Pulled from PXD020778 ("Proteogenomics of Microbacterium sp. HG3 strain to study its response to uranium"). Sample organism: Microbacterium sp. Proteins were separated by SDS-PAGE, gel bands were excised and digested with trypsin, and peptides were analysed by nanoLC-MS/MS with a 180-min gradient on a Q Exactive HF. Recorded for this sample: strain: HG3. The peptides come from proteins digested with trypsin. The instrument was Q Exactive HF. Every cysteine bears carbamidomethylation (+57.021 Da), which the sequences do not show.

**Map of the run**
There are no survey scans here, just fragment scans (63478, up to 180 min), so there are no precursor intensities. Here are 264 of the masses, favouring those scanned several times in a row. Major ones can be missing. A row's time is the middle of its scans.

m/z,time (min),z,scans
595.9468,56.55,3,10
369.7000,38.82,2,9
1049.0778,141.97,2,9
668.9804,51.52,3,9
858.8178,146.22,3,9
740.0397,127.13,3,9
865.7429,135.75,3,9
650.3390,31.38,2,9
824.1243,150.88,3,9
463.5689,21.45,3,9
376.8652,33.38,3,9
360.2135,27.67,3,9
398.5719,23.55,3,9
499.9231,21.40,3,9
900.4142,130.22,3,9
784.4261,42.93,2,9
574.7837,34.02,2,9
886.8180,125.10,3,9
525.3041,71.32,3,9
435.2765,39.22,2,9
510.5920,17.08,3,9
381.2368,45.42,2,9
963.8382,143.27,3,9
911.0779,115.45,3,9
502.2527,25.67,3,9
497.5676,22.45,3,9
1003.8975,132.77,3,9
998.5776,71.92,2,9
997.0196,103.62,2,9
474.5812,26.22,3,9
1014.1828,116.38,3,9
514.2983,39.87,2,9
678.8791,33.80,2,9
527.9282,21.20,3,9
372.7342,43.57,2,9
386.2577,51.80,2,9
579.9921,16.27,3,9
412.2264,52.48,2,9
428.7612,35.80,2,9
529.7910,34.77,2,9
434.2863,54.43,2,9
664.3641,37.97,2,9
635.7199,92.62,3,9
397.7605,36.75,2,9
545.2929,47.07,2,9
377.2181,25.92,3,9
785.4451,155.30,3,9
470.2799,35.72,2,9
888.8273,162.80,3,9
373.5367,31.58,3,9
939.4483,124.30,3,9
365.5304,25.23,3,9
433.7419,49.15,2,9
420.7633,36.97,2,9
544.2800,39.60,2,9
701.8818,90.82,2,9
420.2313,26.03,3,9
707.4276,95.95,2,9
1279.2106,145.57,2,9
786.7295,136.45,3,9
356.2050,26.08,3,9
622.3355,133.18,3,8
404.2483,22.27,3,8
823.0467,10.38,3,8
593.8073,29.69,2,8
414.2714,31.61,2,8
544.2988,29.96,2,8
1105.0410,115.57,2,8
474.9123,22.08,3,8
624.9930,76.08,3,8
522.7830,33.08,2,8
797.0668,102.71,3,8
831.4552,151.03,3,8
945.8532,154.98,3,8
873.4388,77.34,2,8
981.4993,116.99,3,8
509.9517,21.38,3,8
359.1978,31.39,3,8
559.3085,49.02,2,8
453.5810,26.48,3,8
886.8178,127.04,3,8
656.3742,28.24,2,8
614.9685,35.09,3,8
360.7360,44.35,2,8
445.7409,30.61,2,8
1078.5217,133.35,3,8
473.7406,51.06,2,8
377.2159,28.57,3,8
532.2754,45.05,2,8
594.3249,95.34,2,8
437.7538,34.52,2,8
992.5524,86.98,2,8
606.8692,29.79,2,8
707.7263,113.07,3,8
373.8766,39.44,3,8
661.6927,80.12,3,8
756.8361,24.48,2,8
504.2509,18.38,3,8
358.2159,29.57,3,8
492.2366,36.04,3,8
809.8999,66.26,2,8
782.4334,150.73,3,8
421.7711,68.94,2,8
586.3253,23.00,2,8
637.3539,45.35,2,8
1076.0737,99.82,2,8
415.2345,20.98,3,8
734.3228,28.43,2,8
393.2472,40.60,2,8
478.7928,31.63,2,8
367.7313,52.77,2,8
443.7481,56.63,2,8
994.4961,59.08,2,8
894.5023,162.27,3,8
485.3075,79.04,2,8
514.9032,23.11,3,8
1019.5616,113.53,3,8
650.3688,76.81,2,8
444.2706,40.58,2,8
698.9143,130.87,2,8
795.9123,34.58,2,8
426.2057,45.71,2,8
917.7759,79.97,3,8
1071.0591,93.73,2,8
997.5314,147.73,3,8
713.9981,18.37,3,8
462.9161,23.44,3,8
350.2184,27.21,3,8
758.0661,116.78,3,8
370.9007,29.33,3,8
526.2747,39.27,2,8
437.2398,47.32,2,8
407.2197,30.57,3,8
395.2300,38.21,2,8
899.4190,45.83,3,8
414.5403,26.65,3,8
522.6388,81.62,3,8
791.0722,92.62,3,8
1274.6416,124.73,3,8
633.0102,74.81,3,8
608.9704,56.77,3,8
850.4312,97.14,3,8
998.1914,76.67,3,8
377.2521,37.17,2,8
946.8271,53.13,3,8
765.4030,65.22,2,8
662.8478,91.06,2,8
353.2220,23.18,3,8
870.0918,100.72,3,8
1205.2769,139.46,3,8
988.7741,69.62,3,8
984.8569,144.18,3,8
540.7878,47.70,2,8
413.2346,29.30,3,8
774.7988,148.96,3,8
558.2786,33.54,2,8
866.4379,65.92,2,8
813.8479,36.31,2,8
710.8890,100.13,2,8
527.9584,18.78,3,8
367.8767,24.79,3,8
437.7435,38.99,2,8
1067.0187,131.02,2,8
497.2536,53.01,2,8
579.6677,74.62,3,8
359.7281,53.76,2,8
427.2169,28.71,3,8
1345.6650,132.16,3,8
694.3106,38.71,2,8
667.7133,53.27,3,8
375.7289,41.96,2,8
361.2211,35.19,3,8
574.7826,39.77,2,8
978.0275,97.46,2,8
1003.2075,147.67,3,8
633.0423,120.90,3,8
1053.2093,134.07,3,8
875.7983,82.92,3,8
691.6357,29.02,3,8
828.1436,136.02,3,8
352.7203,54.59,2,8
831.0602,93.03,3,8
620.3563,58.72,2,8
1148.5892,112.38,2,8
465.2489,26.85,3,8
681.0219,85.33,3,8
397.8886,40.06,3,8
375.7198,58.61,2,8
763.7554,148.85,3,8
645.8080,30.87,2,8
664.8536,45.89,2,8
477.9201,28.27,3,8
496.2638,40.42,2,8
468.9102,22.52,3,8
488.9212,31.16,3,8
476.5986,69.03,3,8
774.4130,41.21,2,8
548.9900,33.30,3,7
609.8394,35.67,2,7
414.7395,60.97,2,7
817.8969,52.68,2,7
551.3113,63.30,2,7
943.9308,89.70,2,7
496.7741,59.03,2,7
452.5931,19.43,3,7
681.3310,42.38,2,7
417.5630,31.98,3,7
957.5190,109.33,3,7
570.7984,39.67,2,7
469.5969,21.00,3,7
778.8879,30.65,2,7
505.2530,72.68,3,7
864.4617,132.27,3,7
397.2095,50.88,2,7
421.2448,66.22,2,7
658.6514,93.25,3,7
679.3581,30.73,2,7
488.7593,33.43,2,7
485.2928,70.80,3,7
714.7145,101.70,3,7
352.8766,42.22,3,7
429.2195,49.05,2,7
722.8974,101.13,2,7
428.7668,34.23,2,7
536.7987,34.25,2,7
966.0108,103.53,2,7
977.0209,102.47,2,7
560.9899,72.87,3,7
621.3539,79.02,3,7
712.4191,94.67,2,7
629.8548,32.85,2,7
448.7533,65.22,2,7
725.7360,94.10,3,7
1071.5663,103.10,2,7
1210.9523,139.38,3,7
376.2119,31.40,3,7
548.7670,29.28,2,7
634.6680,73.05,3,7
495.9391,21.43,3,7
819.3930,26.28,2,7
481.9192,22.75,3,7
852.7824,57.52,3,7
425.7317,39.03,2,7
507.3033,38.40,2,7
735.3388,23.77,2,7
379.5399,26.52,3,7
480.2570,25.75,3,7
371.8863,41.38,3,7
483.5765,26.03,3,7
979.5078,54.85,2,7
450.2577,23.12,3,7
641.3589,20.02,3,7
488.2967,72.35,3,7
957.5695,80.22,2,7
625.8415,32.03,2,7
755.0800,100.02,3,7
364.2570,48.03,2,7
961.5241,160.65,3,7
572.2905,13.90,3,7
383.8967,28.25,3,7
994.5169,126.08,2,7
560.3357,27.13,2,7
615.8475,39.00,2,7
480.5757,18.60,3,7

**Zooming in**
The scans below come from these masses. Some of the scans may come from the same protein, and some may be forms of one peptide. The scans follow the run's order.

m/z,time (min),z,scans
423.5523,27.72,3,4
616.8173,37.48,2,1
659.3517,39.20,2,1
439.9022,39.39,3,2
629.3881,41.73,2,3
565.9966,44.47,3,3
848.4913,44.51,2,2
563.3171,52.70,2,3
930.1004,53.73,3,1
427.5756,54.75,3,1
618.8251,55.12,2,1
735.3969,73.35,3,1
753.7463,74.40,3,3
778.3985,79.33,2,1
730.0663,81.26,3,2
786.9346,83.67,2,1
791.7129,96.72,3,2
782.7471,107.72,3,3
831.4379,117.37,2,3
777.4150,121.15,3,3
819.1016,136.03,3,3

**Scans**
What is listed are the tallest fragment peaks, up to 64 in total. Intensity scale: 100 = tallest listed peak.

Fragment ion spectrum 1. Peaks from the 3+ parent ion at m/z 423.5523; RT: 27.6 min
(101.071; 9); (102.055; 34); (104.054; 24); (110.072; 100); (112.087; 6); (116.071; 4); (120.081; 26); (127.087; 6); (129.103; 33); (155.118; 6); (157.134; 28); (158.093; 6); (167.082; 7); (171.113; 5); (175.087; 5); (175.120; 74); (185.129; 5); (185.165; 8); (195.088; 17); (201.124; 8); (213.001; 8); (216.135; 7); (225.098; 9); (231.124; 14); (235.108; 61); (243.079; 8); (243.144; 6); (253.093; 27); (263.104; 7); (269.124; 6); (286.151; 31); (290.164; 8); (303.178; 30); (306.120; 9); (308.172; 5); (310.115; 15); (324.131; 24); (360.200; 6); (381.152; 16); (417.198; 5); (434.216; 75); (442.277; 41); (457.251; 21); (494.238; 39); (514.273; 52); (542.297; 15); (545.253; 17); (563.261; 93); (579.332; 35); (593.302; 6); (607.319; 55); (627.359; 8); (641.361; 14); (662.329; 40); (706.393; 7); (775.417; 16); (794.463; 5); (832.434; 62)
Explained peaks: {"175.120": "y1", "303.178": "y2", "434.216": "y3", "563.261": "y4", "662.329": "y5", "775.417": "y6", "832.434": "y7", "185.129": "b2", "494.238": "b5", "607.319": "b6", "706.393": "b7", "158.093": "y1-17", "286.151": "y2-17", "417.198": "y3-17", "545.253": "y4-18", "157.134": "a2", "171.113": "internal-GL", "195.088": "internal-HG", "225.098": "internal-DH-28", "253.093": "internal-DH", "308.172": "internal-HGL", "310.115": "internal-DHG", "324.131": "internal-ADH", "381.152": "internal-ADHG", "101.071": "immonium Q", "102.055": "immonium E", "104.054": "immonium M", "110.072": "immonium H", "112.087": "immonium R-17"}
Sequences that fit:
  LADHGLVEMQR [almost certain]
Probable co-eluting peptide: KNDLAVLGPNAR, 3+, precursor 423.24. Ions: b2 243.144, y3 360.200, y4 457.251, y5 514.273, b5 542.297, y6 627.359, b6 641.361

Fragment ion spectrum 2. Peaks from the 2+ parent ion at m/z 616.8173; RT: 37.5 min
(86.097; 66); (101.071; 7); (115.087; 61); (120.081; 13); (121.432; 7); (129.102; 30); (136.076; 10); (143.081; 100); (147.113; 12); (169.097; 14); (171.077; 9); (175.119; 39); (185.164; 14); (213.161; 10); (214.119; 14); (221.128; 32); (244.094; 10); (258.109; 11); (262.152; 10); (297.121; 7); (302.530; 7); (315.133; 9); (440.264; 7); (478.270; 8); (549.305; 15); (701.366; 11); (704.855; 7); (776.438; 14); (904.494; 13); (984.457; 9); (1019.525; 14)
Explained peaks: {"147.113": "y1", "478.270": "y4", "549.305": "y5", "776.438": "y7", "904.494": "y9", "1019.525": "y10", "143.081": "b2", "214.119": "b3", "129.102": "y1-18", "115.087": "a2", "244.094": "internal-ADG", "258.109": "internal-AAD", "315.133": "internal-AADG", "86.097": "immonium L/I"}
Sequences that fit:
  AAADGANIAM(ox)LAK [almost certain]

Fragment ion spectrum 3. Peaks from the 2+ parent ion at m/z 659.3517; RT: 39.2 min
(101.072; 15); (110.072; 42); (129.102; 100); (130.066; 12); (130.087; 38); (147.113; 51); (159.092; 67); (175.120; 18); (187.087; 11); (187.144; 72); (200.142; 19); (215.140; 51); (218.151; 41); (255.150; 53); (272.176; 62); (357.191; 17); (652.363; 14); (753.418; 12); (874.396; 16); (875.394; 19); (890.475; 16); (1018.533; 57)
Explained peaks: {"147.113": "y1", "218.151": "y2", "652.363": "y6", "753.418": "y7", "890.475": "y8", "1018.533": "y10", "357.191": "b3", "129.102": "y1-18", "130.087": "y1-17", "200.142": "y2-18", "272.176": "a2", "187.144": "internal-TL-28", "215.140": "internal-TL", "110.072": "immonium H", "159.092": "immonium W"}
Sequences that fit:
  WLGAHTGYTLAK [almost certain]

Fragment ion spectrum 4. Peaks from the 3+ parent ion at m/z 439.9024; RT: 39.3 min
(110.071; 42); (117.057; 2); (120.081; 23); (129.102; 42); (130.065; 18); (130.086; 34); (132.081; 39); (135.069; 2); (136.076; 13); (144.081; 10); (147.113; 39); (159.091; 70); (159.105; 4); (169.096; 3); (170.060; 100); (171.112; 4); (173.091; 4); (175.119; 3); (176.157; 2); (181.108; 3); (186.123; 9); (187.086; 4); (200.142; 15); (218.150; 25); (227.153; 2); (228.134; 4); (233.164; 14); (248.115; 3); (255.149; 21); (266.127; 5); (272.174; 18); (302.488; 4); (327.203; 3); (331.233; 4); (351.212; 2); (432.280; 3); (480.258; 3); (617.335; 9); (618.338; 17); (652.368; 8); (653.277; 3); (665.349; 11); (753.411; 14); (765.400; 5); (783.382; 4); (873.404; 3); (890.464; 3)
The same neutral mass as scan 3, in a different charge state and at about the same time. The peaks in common include that scan's y1, y2, y6, y7 and y8.
Explained peaks: {"147.113": "y1", "218.150": "y2", "331.233": "y3", "432.280": "y4", "652.368": "y6", "753.411": "y7", "890.464": "y8", "129.102": "y1-18", "130.086": "y1-17", "272.174": "a2", "171.112": "internal-LG", "110.071": "immonium H", "136.076": "immonium Y", "159.091": "immonium W"}
Sequences that fit:
  WLGAHTGYTLAK [almost certain]

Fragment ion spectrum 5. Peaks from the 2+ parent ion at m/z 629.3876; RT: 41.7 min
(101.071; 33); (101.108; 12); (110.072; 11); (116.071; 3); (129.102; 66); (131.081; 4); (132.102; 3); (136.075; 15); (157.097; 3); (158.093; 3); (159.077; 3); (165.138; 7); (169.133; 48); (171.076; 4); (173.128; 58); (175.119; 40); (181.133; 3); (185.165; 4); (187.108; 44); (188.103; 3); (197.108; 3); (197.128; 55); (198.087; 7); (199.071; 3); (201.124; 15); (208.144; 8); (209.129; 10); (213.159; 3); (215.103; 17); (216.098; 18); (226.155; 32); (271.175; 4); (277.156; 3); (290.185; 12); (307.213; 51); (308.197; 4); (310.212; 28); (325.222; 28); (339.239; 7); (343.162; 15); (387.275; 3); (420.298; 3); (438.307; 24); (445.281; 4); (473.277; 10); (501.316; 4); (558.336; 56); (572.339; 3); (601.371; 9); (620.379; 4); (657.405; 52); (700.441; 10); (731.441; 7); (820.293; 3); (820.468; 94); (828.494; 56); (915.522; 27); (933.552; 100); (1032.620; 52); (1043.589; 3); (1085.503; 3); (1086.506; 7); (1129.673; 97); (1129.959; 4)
Explained peaks: {"175.119": "y1", "387.275": "y3", "501.316": "y5", "558.336": "y6", "657.405": "y7", "820.468": "y8", "933.552": "y9", "1032.620": "y10", "1129.673": "y11", "226.155": "b2", "325.222": "b3", "438.307": "b4", "601.371": "b5", "700.441": "b6", "158.093": "y1-17", "271.175": "y2-17", "208.144": "b2-18", "209.129": "b2-17", "307.213": "b3-18", "308.197": "b3-17", "420.298": "b4-18", "101.108": "a1", "620.379": "p-18^2", "129.102": "internal-VG-28", "157.097": "internal-VG", "169.133": "internal-PV-28", "185.165": "internal-VL-28", "197.128": "internal-PV", "213.159": "internal-VL", "277.156": "internal-LY", "310.212": "internal-PVL", "473.277": "internal-PVLY", "136.075": "immonium Y"}
Sequences that fit:
  KPVLYVGGGVIR [almost certain]

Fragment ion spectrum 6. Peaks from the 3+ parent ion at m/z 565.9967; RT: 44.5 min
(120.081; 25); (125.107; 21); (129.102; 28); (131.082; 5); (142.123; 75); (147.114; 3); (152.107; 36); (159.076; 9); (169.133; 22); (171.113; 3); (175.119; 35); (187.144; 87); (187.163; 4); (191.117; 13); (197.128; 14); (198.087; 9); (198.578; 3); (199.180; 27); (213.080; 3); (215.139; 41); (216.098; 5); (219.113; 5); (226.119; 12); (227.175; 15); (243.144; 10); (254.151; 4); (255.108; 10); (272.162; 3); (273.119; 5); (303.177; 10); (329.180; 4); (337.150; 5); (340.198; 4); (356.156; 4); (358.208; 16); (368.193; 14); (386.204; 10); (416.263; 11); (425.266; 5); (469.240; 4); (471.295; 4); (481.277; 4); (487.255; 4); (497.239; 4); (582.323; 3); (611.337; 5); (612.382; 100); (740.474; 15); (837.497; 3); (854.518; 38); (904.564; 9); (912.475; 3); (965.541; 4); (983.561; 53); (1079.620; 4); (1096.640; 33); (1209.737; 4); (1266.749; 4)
Explained peaks: {"175.119": "y1", "303.177": "y2", "416.263": "y3", "612.382": "y5", "740.474": "y6", "854.518": "y7", "983.561": "y8", "1096.640": "y9", "1209.737": "y10", "1266.749": "y11", "215.139": "b2", "272.162": "b3", "329.180": "b4", "487.255": "b6", "837.497": "y7-17", "965.541": "y8-18", "1079.620": "y9-17", "197.128": "b2-18", "254.151": "b3-18", "469.240": "b6-18", "582.323": "b7-18", "187.144": "a2", "131.082": "internal-TG-28", "159.076": "internal-TG", "171.113": "internal-GL", "198.087": "internal-TGG-18", "199.180": "internal-LL-28", "216.098": "internal-TGG", "227.175": "internal-LL", "243.144": "internal-NK", "273.119": "internal-GGTG", "340.198": "internal-NKP"}
Sequences that fit:
  LTGGTGLLENKPVLQR [almost certain]

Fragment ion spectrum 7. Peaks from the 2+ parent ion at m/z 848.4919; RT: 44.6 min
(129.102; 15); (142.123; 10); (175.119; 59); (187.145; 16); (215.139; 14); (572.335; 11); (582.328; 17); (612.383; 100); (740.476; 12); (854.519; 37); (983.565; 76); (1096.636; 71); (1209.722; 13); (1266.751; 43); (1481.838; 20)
Same neutral mass as scan 6, at another charge and at about the same time. Shared peaks include that scan's y1, y5, y6, y7, y8, y9, y10 and y11.
Explained peaks: {"175.119": "y1", "612.383": "y5", "740.476": "y6", "854.519": "y7", "983.565": "y8", "1096.636": "y9", "1209.722": "y10", "1266.751": "y11", "1481.838": "y14", "215.139": "b2", "582.328": "b7-18", "187.145": "a2"}
Sequences that fit:
  LTGGTGLLENKPVLQR [almost certain]

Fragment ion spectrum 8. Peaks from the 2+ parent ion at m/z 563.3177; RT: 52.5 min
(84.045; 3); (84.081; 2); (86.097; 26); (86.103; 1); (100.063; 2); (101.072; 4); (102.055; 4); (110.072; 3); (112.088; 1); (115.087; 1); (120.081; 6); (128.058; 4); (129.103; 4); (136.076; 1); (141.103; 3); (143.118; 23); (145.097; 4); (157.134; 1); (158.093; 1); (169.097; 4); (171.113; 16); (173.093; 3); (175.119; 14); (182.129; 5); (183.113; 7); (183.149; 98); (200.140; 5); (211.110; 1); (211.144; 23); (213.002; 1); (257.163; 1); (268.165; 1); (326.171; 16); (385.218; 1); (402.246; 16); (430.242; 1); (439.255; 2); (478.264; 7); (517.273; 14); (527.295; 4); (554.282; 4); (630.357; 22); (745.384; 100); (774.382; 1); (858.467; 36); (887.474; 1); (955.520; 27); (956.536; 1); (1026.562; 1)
Explained peaks: {"175.119": "y1", "402.246": "y3", "517.273": "y4", "630.357": "y5", "745.384": "y6", "858.467": "y7", "955.520": "y8", "478.264": "y8^2", "1026.562": "y9", "171.113": "b2", "268.165": "b3", "158.093": "y1-17", "257.163": "y2-17", "385.218": "y3-17", "143.118": "a2", "141.103": "internal-AP-28", "169.097": "internal-AP", "183.149": "internal-PI-28", "211.144": "internal-PI", "326.171": "internal-PID", "439.255": "internal-PIDL", "554.282": "internal-PIDLD", "84.045": "immonium Q-17", "86.097": "immonium L/I", "101.072": "immonium Q", "112.088": "immonium R-17"}
Sequences that fit:
  VAPIDLDQVR [almost certain]

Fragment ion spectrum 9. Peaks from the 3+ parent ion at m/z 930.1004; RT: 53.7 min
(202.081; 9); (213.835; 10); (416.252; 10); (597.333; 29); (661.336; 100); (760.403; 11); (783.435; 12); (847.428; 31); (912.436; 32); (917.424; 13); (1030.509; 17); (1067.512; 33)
Explained peaks: {"661.336": "y7", "760.403": "y8", "847.428": "y9", "1067.512": "y11", "917.424": "b7", "1030.509": "b8", "597.333": "y7-64", "783.435": "y9-64", "202.081": "internal-NS"}
Sequences that fit:
  YERPNAWLNSGGAGTM(ox)GYSVPAAM(ox)GAK [about even]

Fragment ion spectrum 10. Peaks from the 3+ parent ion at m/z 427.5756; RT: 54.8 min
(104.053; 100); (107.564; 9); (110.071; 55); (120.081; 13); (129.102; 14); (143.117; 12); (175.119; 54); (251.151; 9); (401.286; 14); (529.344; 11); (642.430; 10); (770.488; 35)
Explained peaks: {"175.119": "y1", "401.286": "y3", "529.344": "y4", "642.430": "y5", "770.488": "y6", "251.151": "internal-LH", "104.053": "immonium M", "110.071": "immonium H"}
Sequences that fit:
  MELHQLQILR [almost certain]

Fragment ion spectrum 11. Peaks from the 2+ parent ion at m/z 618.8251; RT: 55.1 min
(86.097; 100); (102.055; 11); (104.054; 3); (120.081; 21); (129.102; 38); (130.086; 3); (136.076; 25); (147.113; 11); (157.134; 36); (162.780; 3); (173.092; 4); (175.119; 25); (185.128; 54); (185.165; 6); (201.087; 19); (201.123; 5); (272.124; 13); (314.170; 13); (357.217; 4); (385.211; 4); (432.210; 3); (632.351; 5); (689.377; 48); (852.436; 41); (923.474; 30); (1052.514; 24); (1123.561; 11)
Explained peaks: {"175.119": "y1", "632.351": "y5", "689.377": "y6", "852.436": "y7", "923.474": "y8", "1052.514": "y9", "1123.561": "y10", "185.128": "b2", "314.170": "b3", "385.211": "b4", "157.134": "a2", "173.092": "internal-AE-28", "201.087": "internal-AE", "272.124": "internal-AEA", "86.097": "immonium L/I", "102.055": "immonium E", "136.076": "immonium Y"}
Sequences that fit:
  LAEAYGCLAIR [almost certain]

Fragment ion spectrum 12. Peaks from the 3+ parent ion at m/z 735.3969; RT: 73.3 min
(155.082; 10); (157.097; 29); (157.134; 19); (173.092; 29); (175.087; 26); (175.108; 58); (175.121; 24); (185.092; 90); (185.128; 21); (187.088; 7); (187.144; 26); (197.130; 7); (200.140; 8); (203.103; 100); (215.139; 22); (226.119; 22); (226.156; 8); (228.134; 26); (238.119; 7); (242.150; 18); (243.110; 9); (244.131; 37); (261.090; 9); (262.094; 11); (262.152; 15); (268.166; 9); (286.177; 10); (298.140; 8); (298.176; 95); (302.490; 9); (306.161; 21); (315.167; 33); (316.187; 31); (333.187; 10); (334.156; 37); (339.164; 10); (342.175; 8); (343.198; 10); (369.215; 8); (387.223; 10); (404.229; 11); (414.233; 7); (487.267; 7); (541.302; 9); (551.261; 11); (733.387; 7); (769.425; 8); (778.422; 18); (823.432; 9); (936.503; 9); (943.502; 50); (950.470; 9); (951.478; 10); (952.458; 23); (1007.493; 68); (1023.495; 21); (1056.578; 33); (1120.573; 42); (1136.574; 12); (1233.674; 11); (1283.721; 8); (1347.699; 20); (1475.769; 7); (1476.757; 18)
Explained peaks: {"175.121": "y1", "262.152": "y2", "333.187": "y3", "404.229": "y4", "551.261": "y5", "778.422": "y7", "950.470": "y9", "1007.493": "y10", "1120.573": "y11", "1233.674": "y12", "1347.699": "y13", "1475.769": "y14", "823.432": "y16^2", "203.103": "b2", "316.187": "b3", "387.223": "b4", "936.503": "b19^2", "943.502": "y10-64", "1056.578": "y11-64", "185.092": "b2-18", "298.176": "b3-18", "369.215": "b4-18", "541.302": "b6-18", "769.425": "b16-17^2", "175.108": "a2", "155.082": "internal-AT-18", "157.134": "internal-IA-28", "173.092": "internal-AT", "185.128": "internal-IA", "187.144": "internal-TI-28", "197.130": "internal-TI-18", "200.140": "internal-VQ-28", "215.139": "internal-TI", "228.134": "internal-VQ", "242.150": "internal-AAV", "243.110": "internal-QN", "244.131": "internal-DK", "268.166": "internal-TIA-18", "286.177": "internal-TIA", "315.167": "internal-ATAA", "342.175": "internal-VQN", "343.198": "internal-DKV", "951.478": "y9 iso1"}
Sequences that fit:
  TTIATAAVQNLLGGDKVM(ox)AASR [almost certain]

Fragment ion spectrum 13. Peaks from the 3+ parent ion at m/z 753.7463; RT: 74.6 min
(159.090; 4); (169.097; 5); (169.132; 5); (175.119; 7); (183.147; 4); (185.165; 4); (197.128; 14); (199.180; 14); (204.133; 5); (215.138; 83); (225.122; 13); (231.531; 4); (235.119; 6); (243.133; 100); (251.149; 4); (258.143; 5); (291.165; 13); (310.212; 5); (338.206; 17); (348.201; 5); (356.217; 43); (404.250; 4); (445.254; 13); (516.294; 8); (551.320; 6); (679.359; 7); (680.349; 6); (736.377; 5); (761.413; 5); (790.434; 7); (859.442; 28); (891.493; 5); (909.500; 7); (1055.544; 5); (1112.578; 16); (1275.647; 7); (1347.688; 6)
Explained peaks: {"204.133": "y2", "291.165": "y3", "404.250": "y4", "551.320": "y5", "859.442": "y9", "1112.578": "y12", "1275.647": "y13", "243.133": "b2", "356.217": "b3", "225.122": "b2-18", "338.206": "b3-18", "215.138": "a2", "169.132": "internal-PV-28", "197.128": "internal-PV", "235.119": "internal-PH", "251.149": "internal-HL", "258.143": "internal-LSG", "348.201": "internal-PHL", "445.254": "internal-IPPH", "516.294": "internal-PPHLA", "679.359": "internal-PPHLAY"}
Sequences that fit:
  ELIIPPHLAYGPVGGGHFLSGK [highly likely]

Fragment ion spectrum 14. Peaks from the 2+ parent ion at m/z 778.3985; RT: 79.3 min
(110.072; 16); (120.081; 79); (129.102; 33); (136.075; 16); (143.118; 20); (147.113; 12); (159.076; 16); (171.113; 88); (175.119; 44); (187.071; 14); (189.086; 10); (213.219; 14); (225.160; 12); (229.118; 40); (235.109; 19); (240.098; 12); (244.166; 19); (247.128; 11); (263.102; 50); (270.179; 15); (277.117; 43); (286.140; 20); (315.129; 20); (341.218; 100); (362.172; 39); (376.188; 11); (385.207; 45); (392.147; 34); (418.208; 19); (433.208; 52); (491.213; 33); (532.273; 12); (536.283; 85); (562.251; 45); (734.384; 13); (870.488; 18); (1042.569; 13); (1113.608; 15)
Explained peaks: {"147.113": "y1", "244.166": "y2", "341.218": "y3", "870.488": "y7", "1042.569": "y9", "1113.608": "y10", "187.071": "b2", "315.129": "b3", "129.102": "y1-18", "159.076": "a2", "120.081": "immonium F"}
Sequences that fit:
  DAQQATAPFVWPPK [almost certain]

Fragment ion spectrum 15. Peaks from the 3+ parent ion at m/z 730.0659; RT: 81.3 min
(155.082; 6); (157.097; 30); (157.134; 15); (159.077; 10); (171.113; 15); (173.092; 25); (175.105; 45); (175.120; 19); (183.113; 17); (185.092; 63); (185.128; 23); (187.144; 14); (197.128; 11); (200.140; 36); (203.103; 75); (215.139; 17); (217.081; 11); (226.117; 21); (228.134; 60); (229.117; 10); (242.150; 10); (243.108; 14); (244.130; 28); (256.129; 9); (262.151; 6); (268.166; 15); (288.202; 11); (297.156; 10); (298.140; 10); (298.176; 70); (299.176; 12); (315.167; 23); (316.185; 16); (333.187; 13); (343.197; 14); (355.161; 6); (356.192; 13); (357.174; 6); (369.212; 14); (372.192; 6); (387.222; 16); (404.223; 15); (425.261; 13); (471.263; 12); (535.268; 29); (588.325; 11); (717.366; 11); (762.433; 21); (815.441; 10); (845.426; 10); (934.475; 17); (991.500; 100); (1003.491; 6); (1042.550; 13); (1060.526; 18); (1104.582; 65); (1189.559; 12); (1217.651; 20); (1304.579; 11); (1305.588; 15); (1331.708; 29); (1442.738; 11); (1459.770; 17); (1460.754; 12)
Compared with scan 12, the neutral mass is about 15.99 Da lighter. The peaks in common include scan 12's b2, b3, b4, y1, y2, y3 and y4. Shifted by that mass: scan 12's y5 to 535.268, y7 to 762.433, y9 to 934.475, y10 to 991.500, y11 to 1104.582.
Explained peaks: {"175.120": "y1", "262.151": "y2", "333.187": "y3", "404.223": "y4", "535.268": "y5", "762.433": "y7", "934.475": "y9", "991.500": "y10", "1104.582": "y11", "1217.651": "y12", "1331.708": "y13", "1459.770": "y14", "815.441": "y16^2", "203.103": "b2", "316.185": "b3", "387.222": "b4", "1442.738": "y14-17", "185.092": "b2-18", "298.176": "b3-18", "369.212": "b4-18", "175.105": "a2", "155.082": "internal-AT-18", "157.134": "internal-IA-28", "159.077": "internal-AS", "171.113": "internal-AV", "173.092": "internal-AT", "185.128": "internal-IA", "187.144": "internal-TI-28", "197.128": "internal-TI-18", "200.140": "internal-VQ-28", "215.139": "internal-TI", "228.134": "internal-VQ", "242.150": "internal-AAV", "243.108": "internal-QN", "244.130": "internal-DK", "315.167": "internal-ATAA", "343.197": "internal-DKV", "356.192": "internal-QNL"}
Sequences that fit:
  TTIATAAVQNLLGGDKVMAASR [almost certain]

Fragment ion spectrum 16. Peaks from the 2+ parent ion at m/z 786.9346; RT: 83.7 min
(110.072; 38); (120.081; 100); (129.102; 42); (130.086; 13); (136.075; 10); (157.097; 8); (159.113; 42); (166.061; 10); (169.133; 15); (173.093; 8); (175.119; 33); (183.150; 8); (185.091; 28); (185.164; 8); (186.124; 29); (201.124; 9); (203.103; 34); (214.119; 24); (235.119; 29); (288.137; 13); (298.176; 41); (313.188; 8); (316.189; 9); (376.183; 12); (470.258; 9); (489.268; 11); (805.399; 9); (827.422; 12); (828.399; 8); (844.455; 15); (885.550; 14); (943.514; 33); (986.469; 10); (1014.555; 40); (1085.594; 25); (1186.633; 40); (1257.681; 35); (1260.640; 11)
Relative to scan 15, the neutral mass is about 615.32 Da lighter. Shared peaks include scan 15's b2 and b3. Shifted by that mass: scan 15's y10 to 376.183 (y4 here), y11 to 489.268 (y5 here), y14 to 844.455 (y8 here).
Explained peaks: {"376.183": "y4", "489.268": "y5", "844.455": "y8", "943.514": "y9", "1014.555": "y10", "1085.594": "y11", "1186.633": "y12", "1257.681": "y13", "203.103": "b2", "316.189": "b3", "129.102": "y1-18", "130.086": "y1-17", "827.422": "y8-17", "185.091": "b2-18", "298.176": "b3-18", "470.258": "b5-18", "173.093": "internal-AT"}
Sequences that fit:
  TTIATAAVQNLLGGDK [almost certain]

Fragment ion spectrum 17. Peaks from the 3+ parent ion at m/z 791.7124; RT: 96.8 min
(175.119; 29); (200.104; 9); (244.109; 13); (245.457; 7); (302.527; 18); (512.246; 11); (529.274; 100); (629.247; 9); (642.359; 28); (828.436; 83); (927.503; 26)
Explained peaks: {"175.119": "y1", "529.274": "y5", "642.359": "y6", "828.436": "y7", "927.503": "y8", "200.104": "b2", "512.246": "y5-17", "244.109": "internal-GW"}
Sequences that fit:
  AQGWEVPDSQSNFVWLPAGER [highly likely]

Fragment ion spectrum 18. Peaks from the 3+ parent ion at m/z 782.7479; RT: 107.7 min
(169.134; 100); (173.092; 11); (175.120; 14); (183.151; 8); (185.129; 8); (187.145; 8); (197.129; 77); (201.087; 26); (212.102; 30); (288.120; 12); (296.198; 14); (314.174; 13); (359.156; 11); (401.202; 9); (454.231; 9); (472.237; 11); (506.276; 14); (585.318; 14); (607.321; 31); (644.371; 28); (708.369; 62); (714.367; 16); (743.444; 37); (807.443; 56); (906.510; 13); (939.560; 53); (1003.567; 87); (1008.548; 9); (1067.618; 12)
Explained peaks: {"175.120": "y1", "506.276": "y4", "607.321": "y5", "708.369": "y6", "807.443": "y7", "906.510": "y8", "1003.567": "y9", "359.156": "b4", "472.237": "b5", "585.318": "b6", "714.367": "b7", "644.371": "y6-64", "743.444": "y7-64", "939.560": "y9-64", "1067.618": "y11-64", "212.102": "b3-18", "454.231": "b5-18", "169.134": "internal-PV-28", "173.092": "internal-AE-28", "185.129": "internal-LA", "197.129": "internal-PV", "201.087": "internal-AE", "288.120": "internal-SAE", "296.198": "internal-PVV", "314.174": "internal-AEL", "401.202": "internal-SAEL"}
Sequences that fit:
  ASAELLELAESTGAPVVTTLM(ox)AR [almost certain]

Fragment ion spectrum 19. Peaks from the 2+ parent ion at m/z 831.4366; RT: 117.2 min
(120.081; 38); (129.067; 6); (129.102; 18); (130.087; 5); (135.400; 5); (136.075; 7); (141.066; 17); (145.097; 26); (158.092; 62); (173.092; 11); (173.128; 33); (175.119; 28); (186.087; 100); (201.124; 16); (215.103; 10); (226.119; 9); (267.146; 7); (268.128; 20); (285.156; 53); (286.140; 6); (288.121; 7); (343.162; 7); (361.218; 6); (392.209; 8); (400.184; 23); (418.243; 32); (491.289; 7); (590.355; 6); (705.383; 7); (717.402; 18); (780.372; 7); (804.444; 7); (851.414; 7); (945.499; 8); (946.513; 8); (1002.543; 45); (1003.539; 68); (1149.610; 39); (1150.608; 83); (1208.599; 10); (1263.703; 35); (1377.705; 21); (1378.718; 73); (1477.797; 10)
Explained peaks: {"175.119": "y1", "361.218": "y3", "418.243": "y4", "717.402": "y6", "945.499": "y8", "1002.543": "y9", "1149.610": "y10", "1377.705": "y12", "186.087": "b2", "285.156": "b3", "400.184": "b4", "267.146": "b3-18", "268.128": "b3-17", "158.092": "a2", "215.103": "internal-VD", "286.140": "internal-AVD", "120.081": "immonium F"}
Sequences that fit:
  NAVDLFGDIWIGSVR [almost certain]

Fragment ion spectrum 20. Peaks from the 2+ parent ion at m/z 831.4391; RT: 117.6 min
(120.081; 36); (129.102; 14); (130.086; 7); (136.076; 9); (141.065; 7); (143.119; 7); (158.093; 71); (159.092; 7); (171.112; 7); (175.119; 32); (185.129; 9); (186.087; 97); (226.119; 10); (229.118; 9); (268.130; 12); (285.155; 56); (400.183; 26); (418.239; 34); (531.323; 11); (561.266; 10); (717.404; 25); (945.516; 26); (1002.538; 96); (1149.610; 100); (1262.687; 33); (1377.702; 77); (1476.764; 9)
The same precursor as scan 19 and at about the same time. Recurring here: that scan's b4, y1, y4, y6, y8, y9, y10 and y12.
Explained peaks: {"175.119": "y1", "418.239": "y4", "531.323": "y5", "717.404": "y6", "945.516": "y8", "1002.538": "y9", "1149.610": "y10", "1262.687": "y11", "1377.702": "y12", "1476.764": "y13", "186.087": "b2", "285.155": "b3", "400.183": "b4", "268.130": "b3-17", "158.093": "a2", "143.119": "internal-AV-28", "171.112": "internal-AV", "229.118": "internal-DL", "120.081": "immonium F", "159.092": "immonium W"}
Sequences that fit:
  NAVDLFGDIWIGSVR [almost certain]

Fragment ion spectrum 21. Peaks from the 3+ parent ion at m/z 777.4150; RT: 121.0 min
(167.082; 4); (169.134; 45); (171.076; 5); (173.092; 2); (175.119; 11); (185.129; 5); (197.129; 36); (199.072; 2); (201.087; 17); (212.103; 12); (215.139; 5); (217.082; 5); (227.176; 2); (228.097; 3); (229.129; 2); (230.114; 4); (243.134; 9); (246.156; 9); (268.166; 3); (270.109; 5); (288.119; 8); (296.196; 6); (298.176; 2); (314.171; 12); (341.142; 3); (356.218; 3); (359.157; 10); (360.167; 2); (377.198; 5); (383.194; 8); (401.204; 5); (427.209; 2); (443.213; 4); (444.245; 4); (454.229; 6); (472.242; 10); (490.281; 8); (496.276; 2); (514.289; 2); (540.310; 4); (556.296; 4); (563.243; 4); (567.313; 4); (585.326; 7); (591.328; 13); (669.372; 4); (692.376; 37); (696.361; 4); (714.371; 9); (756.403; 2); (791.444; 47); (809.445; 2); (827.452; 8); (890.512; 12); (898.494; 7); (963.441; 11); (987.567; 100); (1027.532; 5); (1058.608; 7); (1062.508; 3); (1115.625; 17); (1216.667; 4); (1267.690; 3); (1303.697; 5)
Relative to scan 18, this peptide measures about 16.00 Da lighter. Shared peaks include scan 18's b4, b5, b6, b7 and y1. Moved by the same mass: that scan's y4 to 490.281, y5 to 591.328, y6 to 692.376, y7 to 791.444, y8 to 890.512.
Explained peaks: {"175.119": "y1", "246.156": "y2", "377.198": "y3", "490.281": "y4", "591.328": "y5", "692.376": "y6", "791.444": "y7", "890.512": "y8", "987.567": "y9", "1058.608": "y10", "1115.625": "y11", "1216.667": "y12", "1303.697": "y13", "230.114": "b3", "359.157": "b4", "472.242": "b5", "585.326": "b6", "714.371": "b7", "827.452": "b8", "898.494": "b9", "1027.532": "b10", "229.129": "y2-17", "360.167": "y3-17", "212.103": "b3-18", "341.142": "b4-18", "454.229": "b5-18", "567.313": "b6-18", "696.361": "b7-18", "809.445": "b8-18", "444.245": "a5", "169.134": "internal-PV-28", "173.092": "internal-AE-28", "185.129": "internal-LA", "197.129": "internal-PV", "199.072": "internal-ES-18", "201.087": "internal-AE", "215.139": "internal-TL", "217.082": "internal-ES", "227.176": "internal-LL", "243.134": "internal-EL", "268.166": "internal-APV", "270.109": "internal-SAE-18", "288.119": "internal-SAE", "296.196": "internal-PVV", "314.171": "internal-AEL", "356.218": "internal-ELL", "401.204": "internal-SAEL", "443.213": "internal-ELAE"}
Sequences that fit:
  ASAELLELAESTGAPVVTTLMAR [almost certain]

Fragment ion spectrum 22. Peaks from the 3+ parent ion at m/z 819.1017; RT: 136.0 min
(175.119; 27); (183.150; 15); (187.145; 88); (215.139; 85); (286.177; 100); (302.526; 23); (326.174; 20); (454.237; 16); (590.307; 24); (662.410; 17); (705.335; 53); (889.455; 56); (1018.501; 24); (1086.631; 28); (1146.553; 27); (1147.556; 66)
Explained peaks: {"175.119": "y1", "590.307": "y6", "705.335": "y7", "889.455": "y9", "1018.501": "y10", "1146.553": "y12", "215.139": "b2", "286.177": "b3", "187.145": "a2"}
Sequences that fit:
  TLALTPAGEVLATAGAEAIDAMAAAR [highly likely]

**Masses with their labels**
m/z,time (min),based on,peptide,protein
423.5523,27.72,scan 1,LADHGLVEMQR,GntR family transcriptional regulator (A0ACD4B805)
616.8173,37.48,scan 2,AAADGANIAM(ox)LAK,NAD(P)-dependent oxidoreductase (A0ACD4B5H1)
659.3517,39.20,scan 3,WLGAHTGYTLAK,NAD(P)-dependent oxidoreductase (A0ACD4B5H1)
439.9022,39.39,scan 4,WLGAHTGYTLAK,NAD(P)-dependent oxidoreductase (A0ACD4B5H1)
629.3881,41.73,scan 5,KPVLYVGGGVIR,Acetolactate synthase (A0AAJ5SGX7)
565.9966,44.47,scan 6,LTGGTGLLENKPVLQR,-
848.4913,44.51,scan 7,LTGGTGLLENKPVLQR,-
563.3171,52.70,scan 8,VAPIDLDQVR,GntR family transcriptional regulator (A0ACD4B805)
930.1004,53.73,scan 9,YERPNAWLNSGGAGTM(ox)GYSVPAAM(ox)GAK (uncertain),"Acetolactate synthase (A0AAJ5SGX7), if the peptide is right"
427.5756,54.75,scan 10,MELHQLQILR,LysR family transcriptional regulator (A0AAJ6AQG6)
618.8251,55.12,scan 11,LAEAYGCLAIR,Acetolactate synthase (A0AAJ5SGX7)
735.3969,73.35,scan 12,TTIATAAVQNLLGGDKVM(ox)AASR,NAD(P)-dependent oxidoreductase (A0ACD4B5H1)
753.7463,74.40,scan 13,ELIIPPHLAYGPVGGGHFLSGK,-
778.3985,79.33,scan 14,DAQQATAPFVWPPK,Acetolactate synthase (A0AAJ5SGX7)
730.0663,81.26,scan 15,TTIATAAVQNLLGGDKVMAASR,NAD(P)-dependent oxidoreductase (A0ACD4B5H1)
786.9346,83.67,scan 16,TTIATAAVQNLLGGDK,NAD(P)-dependent oxidoreductase (A0ACD4B5H1)
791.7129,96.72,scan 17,AQGWEVPDSQSNFVWLPAGER,-
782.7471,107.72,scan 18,ASAELLELAESTGAPVVTTLM(ox)AR,Acetolactate synthase (A0AAJ5SGX7)
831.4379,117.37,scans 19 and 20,NAVDLFGDIWIGSVR,GntR family transcriptional regulator (A0ACD4B805)
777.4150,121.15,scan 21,ASAELLELAESTGAPVVTTLMAR,Acetolactate synthase (A0AAJ5SGX7)
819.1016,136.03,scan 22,TLALTPAGEVLATAGAEAIDAMAAAR,LysR family transcriptional regulator (A0AAJ6AQG6)

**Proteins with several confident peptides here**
- Scans 1, 8, 19 and 20: 3 peptides of GntR family transcriptional regulator (NMQ05_03385, A0ACD4B805, Microbacterium maritypicum). These scans cover residues 47-57 and 63-87 of its 217 residues.
- Scans 2, 3, 4, 12, 15 and 16: 4 peptides of NAD(P)-dependent oxidoreductase (NMQ05_16205, A0ACD4B5H1, Microbacterium maritypicum). These scans cover residues 25-37, 156-167 and 195-216 of its 276 residues.
- Scans 5, 11, 14, 18 and 21: 4 peptides of Acetolactate synthase (PWF71_09400, A0AAJ5SGX7, Microbacterium maritypicum). These scans cover residues 182-195, 224-235, 238-260 and 529-539 of its 600 residues. Scan 9 may belong here too.
- Scans 10 and 22: 2 peptides of LysR family transcriptional regulator (PWF71_06855, A0AAJ6AQG6, Microbacterium maritypicum). These scans cover residues 1-10 and 54-79 of its 305 residues.